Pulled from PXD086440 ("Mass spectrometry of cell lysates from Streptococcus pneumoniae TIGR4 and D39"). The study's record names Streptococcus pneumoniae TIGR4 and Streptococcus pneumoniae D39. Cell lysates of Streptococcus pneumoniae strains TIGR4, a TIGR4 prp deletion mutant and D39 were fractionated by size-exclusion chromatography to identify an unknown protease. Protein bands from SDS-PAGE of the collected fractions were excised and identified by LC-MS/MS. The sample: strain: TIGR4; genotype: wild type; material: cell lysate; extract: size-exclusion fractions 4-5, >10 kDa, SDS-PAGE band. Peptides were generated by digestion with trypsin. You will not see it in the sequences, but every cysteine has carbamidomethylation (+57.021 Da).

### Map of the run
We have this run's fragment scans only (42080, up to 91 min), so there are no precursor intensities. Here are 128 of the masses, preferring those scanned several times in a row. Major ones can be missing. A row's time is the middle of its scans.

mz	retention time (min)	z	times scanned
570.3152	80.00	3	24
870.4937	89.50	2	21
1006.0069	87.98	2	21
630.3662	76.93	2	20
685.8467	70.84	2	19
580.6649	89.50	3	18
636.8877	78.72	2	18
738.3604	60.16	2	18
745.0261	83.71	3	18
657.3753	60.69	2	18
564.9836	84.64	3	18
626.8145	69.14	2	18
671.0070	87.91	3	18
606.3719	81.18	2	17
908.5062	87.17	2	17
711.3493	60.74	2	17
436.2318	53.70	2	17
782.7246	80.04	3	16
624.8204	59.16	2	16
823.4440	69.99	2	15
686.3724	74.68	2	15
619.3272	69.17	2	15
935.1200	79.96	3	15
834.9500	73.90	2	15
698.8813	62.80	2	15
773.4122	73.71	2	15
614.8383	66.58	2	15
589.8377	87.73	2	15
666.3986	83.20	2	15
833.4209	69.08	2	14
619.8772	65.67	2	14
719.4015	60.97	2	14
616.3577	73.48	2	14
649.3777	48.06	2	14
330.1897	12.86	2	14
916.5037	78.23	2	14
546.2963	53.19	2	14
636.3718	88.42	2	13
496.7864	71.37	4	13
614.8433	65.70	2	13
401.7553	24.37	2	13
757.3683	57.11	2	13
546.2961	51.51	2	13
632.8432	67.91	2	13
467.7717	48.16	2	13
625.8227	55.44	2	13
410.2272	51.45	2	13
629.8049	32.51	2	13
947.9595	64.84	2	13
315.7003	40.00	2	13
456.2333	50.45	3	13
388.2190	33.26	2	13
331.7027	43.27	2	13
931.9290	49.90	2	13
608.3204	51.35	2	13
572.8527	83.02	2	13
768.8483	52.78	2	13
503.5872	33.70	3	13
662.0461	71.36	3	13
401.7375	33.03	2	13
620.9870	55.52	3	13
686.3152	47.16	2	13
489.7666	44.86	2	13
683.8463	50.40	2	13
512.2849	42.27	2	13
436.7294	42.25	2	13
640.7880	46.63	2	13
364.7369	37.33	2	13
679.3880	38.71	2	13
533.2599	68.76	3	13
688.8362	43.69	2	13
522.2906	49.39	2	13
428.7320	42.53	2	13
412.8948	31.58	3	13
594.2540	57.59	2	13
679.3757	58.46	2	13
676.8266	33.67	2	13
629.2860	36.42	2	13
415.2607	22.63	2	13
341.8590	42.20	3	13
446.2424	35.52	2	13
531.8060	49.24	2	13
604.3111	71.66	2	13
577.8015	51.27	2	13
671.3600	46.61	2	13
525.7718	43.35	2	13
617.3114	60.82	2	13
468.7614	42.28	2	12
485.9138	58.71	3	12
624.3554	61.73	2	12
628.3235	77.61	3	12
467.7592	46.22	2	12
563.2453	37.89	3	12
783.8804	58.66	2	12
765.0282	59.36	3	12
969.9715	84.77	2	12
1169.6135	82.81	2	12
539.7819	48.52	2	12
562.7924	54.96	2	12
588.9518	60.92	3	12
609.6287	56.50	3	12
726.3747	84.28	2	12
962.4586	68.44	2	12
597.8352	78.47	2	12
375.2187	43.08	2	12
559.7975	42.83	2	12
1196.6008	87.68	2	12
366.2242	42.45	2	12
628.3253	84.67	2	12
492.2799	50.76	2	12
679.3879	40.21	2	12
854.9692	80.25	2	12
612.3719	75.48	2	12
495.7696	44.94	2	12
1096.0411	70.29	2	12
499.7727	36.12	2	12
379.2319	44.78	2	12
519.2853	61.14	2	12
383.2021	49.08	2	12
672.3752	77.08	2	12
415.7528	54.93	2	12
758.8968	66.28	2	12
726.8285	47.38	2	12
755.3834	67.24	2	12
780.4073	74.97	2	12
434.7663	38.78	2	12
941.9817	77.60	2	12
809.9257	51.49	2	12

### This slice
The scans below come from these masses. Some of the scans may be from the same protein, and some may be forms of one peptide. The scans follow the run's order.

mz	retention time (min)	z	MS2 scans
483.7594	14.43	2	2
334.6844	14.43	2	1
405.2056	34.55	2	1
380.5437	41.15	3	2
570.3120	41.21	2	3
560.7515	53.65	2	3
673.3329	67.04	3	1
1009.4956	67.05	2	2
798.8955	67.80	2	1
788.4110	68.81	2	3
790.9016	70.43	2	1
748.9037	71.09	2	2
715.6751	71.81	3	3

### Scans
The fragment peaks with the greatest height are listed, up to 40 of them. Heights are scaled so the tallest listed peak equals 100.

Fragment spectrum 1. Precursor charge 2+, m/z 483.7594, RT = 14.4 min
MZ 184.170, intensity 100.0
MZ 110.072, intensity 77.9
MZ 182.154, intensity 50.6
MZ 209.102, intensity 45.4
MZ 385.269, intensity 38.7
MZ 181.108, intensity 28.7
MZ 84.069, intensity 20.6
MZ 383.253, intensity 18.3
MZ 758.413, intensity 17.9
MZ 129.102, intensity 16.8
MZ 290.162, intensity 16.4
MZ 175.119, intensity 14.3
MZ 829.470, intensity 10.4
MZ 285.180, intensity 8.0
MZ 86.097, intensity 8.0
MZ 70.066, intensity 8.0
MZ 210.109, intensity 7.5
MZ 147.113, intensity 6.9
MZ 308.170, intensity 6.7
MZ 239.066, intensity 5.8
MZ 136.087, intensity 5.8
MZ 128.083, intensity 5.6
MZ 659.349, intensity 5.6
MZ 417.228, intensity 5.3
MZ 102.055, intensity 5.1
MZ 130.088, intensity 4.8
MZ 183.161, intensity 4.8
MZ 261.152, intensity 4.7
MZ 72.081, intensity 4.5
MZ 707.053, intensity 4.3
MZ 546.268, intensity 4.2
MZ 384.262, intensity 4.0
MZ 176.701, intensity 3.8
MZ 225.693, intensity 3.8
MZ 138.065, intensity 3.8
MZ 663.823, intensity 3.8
Best candidate: HAVLENQR
Match probability: 99%
Protein: Galactokinase (galK, Q97NZ6)
Labelled peaks: 110.072 immonium H, 209.102 b_2, 181.108 a_2, 758.413 y_6, 290.162 b_3-H2O, 175.119 y_1, 86.097 immonium L/I, 308.170 b_3, 659.349 y_5, 417.228 y_3, 102.055 immonium E, 72.081 immonium V, 546.268 y_4

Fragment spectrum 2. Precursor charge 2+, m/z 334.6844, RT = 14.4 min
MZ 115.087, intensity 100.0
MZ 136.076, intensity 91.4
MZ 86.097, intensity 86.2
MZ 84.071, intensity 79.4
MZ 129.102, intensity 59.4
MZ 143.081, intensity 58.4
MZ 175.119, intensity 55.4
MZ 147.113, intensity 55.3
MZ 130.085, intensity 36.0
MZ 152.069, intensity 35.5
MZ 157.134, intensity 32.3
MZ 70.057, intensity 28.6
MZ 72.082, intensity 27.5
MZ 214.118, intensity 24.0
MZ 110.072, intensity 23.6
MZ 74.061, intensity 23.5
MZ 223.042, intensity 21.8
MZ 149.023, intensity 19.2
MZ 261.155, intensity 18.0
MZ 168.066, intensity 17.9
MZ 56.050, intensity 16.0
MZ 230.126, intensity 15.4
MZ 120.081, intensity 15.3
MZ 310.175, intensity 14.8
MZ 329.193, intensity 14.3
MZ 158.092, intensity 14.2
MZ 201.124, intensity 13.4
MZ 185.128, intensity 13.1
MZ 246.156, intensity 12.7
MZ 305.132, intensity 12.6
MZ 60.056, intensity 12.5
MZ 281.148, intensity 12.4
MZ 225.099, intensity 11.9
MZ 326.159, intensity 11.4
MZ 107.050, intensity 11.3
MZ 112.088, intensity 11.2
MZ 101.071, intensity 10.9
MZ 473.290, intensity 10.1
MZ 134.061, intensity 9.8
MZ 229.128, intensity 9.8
Best candidate: none found

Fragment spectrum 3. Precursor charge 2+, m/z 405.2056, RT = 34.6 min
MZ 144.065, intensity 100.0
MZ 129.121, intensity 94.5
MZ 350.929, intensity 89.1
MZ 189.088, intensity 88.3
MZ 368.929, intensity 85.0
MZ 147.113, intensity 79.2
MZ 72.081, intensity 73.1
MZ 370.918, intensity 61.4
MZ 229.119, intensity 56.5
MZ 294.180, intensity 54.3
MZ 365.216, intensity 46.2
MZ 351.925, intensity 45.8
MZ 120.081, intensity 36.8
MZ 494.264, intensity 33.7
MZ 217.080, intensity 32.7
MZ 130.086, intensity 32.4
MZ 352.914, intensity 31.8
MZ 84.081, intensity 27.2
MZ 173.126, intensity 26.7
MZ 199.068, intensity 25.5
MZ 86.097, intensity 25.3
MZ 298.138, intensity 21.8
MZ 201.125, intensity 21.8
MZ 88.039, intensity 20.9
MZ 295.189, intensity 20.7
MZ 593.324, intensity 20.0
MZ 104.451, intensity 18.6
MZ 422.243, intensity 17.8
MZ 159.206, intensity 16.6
Best candidate: DTVEAFK
Match probability: 99%
Protein: Galactokinase (galK, Q97NZ6)
Labelled peaks: 189.088 a_2, 147.113 y_1, 72.081 immonium V, 229.119 internal VE, 294.180 y_2, 365.216 y_3, 120.081 immonium F, 494.264 y_4, 217.080 b_2, 130.086 y_1-NH3, 84.081 immonium K-NH3, 199.068 b_2-H2O, 298.138 b_3-H2O, 88.039 a_1, 593.324 y_5

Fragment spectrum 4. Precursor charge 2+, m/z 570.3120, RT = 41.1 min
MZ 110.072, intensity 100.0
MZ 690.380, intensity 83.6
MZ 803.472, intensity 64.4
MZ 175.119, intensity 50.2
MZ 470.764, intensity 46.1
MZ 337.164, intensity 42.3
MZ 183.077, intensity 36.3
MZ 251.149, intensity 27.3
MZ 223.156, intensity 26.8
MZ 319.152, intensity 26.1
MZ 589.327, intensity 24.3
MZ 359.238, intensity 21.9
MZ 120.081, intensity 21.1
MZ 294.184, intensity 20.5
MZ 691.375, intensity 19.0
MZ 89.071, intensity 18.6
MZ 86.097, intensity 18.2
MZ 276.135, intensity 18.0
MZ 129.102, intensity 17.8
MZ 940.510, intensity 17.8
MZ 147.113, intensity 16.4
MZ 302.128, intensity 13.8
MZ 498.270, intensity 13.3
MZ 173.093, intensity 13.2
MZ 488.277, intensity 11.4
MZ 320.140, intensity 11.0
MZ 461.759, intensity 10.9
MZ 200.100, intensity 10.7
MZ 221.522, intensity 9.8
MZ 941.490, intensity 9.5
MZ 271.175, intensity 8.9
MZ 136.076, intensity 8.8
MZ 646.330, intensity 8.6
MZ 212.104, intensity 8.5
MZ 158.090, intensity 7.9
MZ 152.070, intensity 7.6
Best candidate: AQHLTTEALR
Match probability: 99%
Protein: Galactokinase (galK, Q97NZ6)
Labelled peaks: 110.072 immonium H, 690.380 y_6, 803.472 y_7, 175.119 y_1, 470.764 y_8²⁺, 337.164 b_3, 183.077 b_2-NH3, 251.149 internal HL, 223.156 internal HL-CO, 319.152 b_3-H2O, 589.327 y_5, 359.238 y_3, 86.097 immonium L/I, 940.510 y_8, 488.277 y_4, 320.140 b_3-NH3, 461.759 y_8-H2O²⁺, 200.100 b_2, 271.175 y_2-NH3, 158.090 y_1-NH3

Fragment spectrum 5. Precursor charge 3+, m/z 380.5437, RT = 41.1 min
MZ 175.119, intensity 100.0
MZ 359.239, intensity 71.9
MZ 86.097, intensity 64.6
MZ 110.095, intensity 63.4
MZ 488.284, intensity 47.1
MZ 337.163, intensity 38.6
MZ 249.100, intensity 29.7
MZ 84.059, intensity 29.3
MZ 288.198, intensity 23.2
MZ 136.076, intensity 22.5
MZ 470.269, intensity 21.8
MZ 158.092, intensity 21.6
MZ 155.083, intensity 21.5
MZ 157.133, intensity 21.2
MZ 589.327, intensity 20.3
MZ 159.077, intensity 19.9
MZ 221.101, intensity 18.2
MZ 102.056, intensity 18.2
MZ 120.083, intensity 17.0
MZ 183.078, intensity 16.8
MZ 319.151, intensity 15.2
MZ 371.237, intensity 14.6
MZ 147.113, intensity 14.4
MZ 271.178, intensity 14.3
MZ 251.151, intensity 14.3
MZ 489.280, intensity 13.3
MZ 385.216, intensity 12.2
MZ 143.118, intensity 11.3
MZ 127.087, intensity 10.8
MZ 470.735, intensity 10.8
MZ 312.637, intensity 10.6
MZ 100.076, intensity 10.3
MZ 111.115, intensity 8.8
The same neutral mass as scan 4, in a different charge state and at about the same time. Recurring here: scan 4's b_3, y_1, y_3, y_4 and y_5.
Best candidate: AQHLTTEALR
Match probability: 99%
Protein: Galactokinase (galK, Q97NZ6)
Labelled peaks: 175.119 y_1, 359.239 y_3, 86.097 immonium L/I, 488.284 y_4, 337.163 b_3, 288.198 y_2, 470.269 y_4-H2O, 158.092 y_1-NH3, 589.327 y_5, 102.056 immonium E, 183.078 b_2-NH3, 319.151 b_3-H2O, 271.178 y_2-NH3, 251.151 internal HL

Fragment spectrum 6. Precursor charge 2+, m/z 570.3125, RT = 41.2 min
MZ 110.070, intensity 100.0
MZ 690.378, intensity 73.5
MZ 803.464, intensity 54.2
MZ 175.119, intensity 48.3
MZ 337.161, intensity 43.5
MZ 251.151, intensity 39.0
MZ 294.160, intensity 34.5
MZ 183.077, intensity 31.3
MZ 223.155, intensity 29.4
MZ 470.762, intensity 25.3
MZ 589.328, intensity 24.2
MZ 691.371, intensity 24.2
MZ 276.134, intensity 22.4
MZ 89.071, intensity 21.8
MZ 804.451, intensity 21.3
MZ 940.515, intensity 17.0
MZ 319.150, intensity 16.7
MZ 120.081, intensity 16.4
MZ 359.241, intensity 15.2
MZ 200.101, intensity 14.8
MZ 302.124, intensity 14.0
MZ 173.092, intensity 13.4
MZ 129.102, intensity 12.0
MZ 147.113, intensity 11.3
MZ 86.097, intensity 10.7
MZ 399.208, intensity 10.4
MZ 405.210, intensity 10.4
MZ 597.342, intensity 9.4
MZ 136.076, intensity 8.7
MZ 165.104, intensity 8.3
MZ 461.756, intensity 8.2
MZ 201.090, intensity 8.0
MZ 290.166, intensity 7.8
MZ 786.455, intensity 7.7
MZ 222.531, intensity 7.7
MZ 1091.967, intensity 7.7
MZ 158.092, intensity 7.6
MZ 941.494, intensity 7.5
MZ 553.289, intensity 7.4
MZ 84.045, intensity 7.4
Same precursor as scan 4 and at about the same time. Recurring here: scan 4's b_3, y_1, y_3, y_5, y_6, y_7, y_8 and y_8²⁺.
Best candidate: AQHLTTEALR
Match probability: 99%
Protein: Galactokinase (galK, Q97NZ6)
Labelled peaks: 110.070 immonium H, 690.378 y_6, 803.464 y_7, 175.119 y_1, 337.161 b_3, 251.151 internal HL, 183.077 b_2-NH3, 223.155 internal HL-CO, 470.762 y_8²⁺, 589.328 y_5, 940.515 y_8, 319.150 b_3-H2O, 359.241 y_3, 200.101 b_2, 86.097 immonium L/I, 461.756 y_8-H2O²⁺, 158.092 y_1-NH3, 84.045 immonium E-H2O

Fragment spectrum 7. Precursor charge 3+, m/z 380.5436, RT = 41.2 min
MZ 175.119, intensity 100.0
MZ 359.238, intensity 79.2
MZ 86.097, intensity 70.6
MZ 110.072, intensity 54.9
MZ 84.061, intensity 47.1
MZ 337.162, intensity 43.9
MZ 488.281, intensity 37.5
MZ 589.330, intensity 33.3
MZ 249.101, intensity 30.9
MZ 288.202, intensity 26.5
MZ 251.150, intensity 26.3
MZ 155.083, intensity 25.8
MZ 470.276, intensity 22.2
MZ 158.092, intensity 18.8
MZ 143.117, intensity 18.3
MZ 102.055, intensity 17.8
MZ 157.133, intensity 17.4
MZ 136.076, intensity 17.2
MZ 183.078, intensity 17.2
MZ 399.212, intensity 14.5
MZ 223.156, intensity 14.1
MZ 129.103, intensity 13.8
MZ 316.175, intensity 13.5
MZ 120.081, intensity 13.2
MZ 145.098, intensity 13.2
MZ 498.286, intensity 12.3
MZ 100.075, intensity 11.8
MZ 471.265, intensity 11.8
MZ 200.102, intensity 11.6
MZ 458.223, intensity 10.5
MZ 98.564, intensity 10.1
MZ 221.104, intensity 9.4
Same precursor as scan 5 and at about the same time. Shared peaks include that scan's b_3, y_1, y_2, y_3, y_4 and y_5.
Best candidate: AQHLTTEALR
Match probability: 99%
Protein: Galactokinase (galK, Q97NZ6)
Labelled peaks: 175.119 y_1, 359.238 y_3, 86.097 immonium L/I, 110.072 immonium H, 337.162 b_3, 488.281 y_4, 589.330 y_5, 288.202 y_2, 251.150 internal HL, 470.276 y_4-H2O, 158.092 y_1-NH3, 102.055 immonium E, 183.078 b_2-NH3, 223.156 internal HL-CO, 200.102 b_2

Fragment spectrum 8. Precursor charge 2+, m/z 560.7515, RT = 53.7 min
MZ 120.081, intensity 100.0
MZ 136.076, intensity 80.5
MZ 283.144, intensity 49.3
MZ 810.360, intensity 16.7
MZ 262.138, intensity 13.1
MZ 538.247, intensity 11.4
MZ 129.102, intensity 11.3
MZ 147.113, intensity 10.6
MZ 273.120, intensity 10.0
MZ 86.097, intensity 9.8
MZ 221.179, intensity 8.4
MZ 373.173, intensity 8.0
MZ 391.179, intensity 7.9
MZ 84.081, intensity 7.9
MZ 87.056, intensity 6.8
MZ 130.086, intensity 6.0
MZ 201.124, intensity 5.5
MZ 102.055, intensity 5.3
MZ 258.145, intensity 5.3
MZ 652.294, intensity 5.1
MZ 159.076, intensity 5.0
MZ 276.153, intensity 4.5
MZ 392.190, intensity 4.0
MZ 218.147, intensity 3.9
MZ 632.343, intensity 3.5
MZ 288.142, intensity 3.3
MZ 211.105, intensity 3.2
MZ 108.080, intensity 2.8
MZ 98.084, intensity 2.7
Best candidate: FYSANFEDK
Match probability: 99%
Protein: Galactokinase (galK, Q97NZ6)
Labelled peaks: 120.081 immonium F, 136.076 immonium Y, 283.144 a_2, 810.360 y_7, 262.138 y_2, 538.247 y_4, 129.102 y_1-H2O, 147.113 y_1, 273.120 internal SAN, 373.173 y_3-H2O, 391.179 y_3, 84.081 immonium K-NH3, 87.056 immonium N, 130.086 y_1-NH3, 102.055 immonium E, 652.294 y_5, 159.076 internal SA

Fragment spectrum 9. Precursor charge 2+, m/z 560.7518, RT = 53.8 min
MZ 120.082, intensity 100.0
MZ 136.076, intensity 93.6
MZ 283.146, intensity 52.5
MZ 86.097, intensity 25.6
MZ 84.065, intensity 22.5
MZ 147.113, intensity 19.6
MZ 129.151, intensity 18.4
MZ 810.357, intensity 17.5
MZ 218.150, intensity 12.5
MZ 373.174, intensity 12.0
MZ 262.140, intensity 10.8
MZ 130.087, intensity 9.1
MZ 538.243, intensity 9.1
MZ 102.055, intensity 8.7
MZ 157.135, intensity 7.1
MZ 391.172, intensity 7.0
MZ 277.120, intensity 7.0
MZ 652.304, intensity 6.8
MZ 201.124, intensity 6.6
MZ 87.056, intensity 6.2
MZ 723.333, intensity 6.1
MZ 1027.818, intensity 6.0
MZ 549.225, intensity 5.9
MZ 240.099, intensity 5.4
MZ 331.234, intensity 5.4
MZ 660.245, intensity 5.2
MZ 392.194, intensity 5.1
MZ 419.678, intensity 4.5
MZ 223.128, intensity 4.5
Same precursor as scan 8 and at about the same time. The peaks in common include scan 8's y_1, y_2, y_4, y_5 and y_7.
Best candidate: FYSANFEDK
Match probability: 99%
Protein: Galactokinase (galK, Q97NZ6)
Labelled peaks: 120.082 immonium F, 136.076 immonium Y, 283.146 a_2, 147.113 y_1, 810.357 y_7, 373.174 y_3-H2O, 262.140 y_2, 130.087 y_1-NH3, 538.243 y_4, 102.055 immonium E, 277.120 internal FE, 652.304 y_5, 87.056 immonium N, 723.333 y_6

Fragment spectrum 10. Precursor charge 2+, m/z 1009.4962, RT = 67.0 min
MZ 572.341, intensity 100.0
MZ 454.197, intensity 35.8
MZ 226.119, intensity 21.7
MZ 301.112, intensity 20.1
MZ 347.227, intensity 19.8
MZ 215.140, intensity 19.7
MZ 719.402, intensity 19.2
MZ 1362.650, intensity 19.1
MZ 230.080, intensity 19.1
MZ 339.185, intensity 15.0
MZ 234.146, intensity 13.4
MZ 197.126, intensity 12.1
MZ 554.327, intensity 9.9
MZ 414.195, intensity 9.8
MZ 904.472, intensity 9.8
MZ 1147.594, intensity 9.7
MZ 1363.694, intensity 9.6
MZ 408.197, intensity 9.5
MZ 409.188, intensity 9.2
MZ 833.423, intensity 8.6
Best candidate: ELNDALTNENANFPQLSK
Match probability: 90%
Protein: Peptidyl-prolyl cis-trans isomerase (SP_0771, A0A0H2UPH6)
Labelled peaks: 572.341 y_5, 454.197 b_4-H2O, 226.119 internal PQ, 301.112 internal NDA, 347.227 y_3, 215.140 a_2, 719.402 y_6, 1362.650 y_12, 234.146 y_2, 554.327 y_5-H2O, 414.195 internal LNDA, 904.472 y_8, 1147.594 y_10

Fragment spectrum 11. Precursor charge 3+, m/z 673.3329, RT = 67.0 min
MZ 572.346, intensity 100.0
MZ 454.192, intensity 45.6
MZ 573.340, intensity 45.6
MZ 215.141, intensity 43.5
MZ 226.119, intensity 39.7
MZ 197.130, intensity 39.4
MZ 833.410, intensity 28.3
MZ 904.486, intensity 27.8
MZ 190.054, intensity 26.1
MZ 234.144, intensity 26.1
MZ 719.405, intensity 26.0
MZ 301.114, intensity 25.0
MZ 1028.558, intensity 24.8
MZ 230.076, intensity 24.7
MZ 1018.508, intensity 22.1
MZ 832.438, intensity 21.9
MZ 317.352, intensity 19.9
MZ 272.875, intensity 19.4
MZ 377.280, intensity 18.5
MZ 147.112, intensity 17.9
The same neutral mass as scan 10, in a different charge state and at about the same time. The peaks in common include that scan's y_2, y_5, y_6 and y_8.
Best candidate: ELNDALTNENANFPQLSK
Match probability: 90%
Protein: Peptidyl-prolyl cis-trans isomerase (SP_0771, A0A0H2UPH6)
Labelled peaks: 572.346 y_5, 454.192 b_4-H2O, 215.141 a_2, 226.119 internal PQ, 904.486 y_8, 234.144 y_2, 719.405 y_6, 301.114 internal NDA, 230.076 internal ND, 147.112 y_1

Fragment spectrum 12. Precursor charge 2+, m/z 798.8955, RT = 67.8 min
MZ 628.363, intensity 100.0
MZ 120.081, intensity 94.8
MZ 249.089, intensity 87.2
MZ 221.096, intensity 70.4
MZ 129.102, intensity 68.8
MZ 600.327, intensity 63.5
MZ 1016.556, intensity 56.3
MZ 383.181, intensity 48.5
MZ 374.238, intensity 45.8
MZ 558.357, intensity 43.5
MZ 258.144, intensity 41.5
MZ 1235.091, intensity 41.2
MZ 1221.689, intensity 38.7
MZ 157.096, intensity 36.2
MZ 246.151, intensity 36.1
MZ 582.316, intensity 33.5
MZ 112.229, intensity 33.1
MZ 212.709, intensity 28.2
Best candidate: M(ox)TGAGFGGCAIALVQK
Match probability: 90%
Protein: Galactokinase (galK, Q97NZ6)
Labelled peaks: 120.081 immonium F, 249.089 b_2, 221.096 a_2, 129.102 y_1-H2O, 1016.556 y_10, 374.238 y_3, 558.357 y_5, 258.144 y_2-NH3, 582.316 y_11²⁺

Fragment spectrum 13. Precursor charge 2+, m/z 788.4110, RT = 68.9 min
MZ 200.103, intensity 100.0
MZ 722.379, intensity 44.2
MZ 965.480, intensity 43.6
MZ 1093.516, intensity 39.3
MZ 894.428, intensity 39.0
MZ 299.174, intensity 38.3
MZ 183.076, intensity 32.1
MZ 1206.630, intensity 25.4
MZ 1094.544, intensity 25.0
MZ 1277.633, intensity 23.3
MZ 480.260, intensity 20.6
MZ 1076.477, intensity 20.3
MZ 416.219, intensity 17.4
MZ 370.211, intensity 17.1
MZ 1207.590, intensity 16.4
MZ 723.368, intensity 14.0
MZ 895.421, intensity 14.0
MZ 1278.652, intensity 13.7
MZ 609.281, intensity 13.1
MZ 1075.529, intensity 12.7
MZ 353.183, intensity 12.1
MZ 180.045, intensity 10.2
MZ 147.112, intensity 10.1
Best candidate: AQVALQAGDLETFGR
Match probability: 99%
Protein: Galactokinase (galK, Q97NZ6)
Labelled peaks: 200.103 b_2, 722.379 y_6, 965.480 y_9, 1093.516 y_10, 894.428 y_8, 299.174 b_3, 183.076 b_2-NH3, 1206.630 y_11, 1277.633 y_12, 480.260 y_4, 370.211 b_4, 1075.529 y_10-H2O, 353.183 b_4-NH3

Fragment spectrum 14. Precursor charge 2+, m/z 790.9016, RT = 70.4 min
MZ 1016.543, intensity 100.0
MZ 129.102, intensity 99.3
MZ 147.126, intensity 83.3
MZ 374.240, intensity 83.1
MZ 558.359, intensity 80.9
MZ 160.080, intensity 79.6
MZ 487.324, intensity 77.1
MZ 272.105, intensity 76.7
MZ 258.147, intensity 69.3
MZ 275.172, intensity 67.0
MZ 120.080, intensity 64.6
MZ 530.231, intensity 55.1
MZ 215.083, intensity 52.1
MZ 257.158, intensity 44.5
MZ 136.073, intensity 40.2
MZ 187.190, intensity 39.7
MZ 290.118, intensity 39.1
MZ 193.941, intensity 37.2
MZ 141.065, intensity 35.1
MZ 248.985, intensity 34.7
Compared with scan 12, the neutral mass is about 15.99 Da lighter. The peaks in common include scan 12's y_3, y_5 and y_10.
Best candidate: MTGAGFGGCAIALVQK
Match probability: 90%
Protein: Galactokinase (galK, Q97NZ6)
Labelled peaks: 1016.543 y_10, 129.102 y_1-H2O, 374.240 y_3, 558.359 y_5, 487.324 y_4, 272.105 b_3-H2O, 258.147 y_2-NH3, 275.172 y_2, 120.080 immonium F, 215.083 b_2-H2O, 257.158 y_2-H2O, 290.118 b_3

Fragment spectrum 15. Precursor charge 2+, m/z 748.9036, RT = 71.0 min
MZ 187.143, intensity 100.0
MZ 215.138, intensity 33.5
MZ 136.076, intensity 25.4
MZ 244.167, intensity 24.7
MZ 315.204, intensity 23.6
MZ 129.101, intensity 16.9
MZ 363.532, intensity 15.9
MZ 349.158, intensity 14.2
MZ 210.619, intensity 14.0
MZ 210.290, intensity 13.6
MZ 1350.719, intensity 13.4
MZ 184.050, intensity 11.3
Best candidate: TLETYGYQLIAPK
Match probability: 90%
Protein: Phosphopantothenoylcysteine decarboxylase (coaC, A0A0H2ZNH6)
Labelled peaks: 187.143 a_2, 215.138 b_2, 136.076 immonium Y, 244.167 y_2, 315.204 y_3, 129.101 y_1-H2O, 1350.719 b_12

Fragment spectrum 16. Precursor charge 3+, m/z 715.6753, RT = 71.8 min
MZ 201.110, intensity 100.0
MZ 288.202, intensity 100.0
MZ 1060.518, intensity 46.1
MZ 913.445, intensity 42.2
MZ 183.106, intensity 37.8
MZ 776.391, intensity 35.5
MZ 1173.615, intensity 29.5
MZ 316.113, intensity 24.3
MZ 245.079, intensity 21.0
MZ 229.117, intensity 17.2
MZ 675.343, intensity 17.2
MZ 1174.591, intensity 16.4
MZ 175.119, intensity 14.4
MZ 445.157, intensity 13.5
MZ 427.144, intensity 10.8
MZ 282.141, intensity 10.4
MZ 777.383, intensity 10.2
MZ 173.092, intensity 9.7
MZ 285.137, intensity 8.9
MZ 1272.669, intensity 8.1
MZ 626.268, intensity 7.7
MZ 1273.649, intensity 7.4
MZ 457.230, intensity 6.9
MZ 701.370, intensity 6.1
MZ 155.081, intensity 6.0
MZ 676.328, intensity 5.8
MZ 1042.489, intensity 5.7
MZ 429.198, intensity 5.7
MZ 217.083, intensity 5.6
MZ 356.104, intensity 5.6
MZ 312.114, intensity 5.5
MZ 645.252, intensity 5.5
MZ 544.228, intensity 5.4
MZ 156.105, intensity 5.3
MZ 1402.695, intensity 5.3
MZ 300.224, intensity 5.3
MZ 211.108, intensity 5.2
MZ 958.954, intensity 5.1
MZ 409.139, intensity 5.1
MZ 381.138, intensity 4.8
Best candidate: EVAEDEAEVIFHTSQGDIR
Match probability: 99%
Protein: Peptidyl-prolyl cis-trans isomerase (SP_0771, A0A0H2UPH6)
Labelled peaks: 288.202 y_2, 1060.518 y_9, 913.445 y_8, 776.391 y_7, 1173.615 y_10, 316.113 internal AED, 245.079 internal ED, 229.117 b_2, 675.343 y_6, 175.119 y_1, 445.157 internal AEDE, 282.141 b_3-H2O, 285.137 internal FH, 1272.669 y_11, 457.230 y_8²⁺, 701.370 y_12²⁺, 1042.489 y_9-H2O, 429.198 b_4, 217.083 internal ED-CO, 544.228 b_5, 211.108 b_2-H2O, 958.954 y_17²⁺

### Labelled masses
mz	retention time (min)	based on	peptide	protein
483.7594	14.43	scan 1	HAVLENQR	galK
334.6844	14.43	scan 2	unknown	-
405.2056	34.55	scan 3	DTVEAFK	galK
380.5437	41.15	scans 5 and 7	AQHLTTEALR	galK
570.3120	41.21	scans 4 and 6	AQHLTTEALR	galK
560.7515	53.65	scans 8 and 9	FYSANFEDK	galK
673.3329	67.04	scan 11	ELNDALTNENANFPQLSK	Peptidyl-prolyl cis-trans isomerase (A0A0H2UPH6)
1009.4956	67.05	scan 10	ELNDALTNENANFPQLSK	Peptidyl-prolyl cis-trans isomerase (A0A0H2UPH6)
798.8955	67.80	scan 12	M(ox)TGAGFGGCAIALVQK	galK
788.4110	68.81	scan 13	AQVALQAGDLETFGR	galK
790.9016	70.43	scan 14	MTGAGFGGCAIALVQK	galK
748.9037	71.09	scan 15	TLETYGYQLIAPK	coaC
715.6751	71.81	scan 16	EVAEDEAEVIFHTSQGDIR	Peptidyl-prolyl cis-trans isomerase (A0A0H2UPH6)

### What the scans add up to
- Scans 1, 3, 4, 5, 6, 7, 8, 9, 12, 13 and 14: 6 peptides of Galactokinase (galK, Q97NZ6). These scans cover residues 2-11, 69-77, 277-284, 288-302 and 340-362 of its 392 residues.
- Scans 10, 11 and 16: 2 peptides of Peptidyl-prolyl cis-trans isomerase (SP_0771, A0A0H2UPH6). These scans cover residues 50-86 of its 267 residues.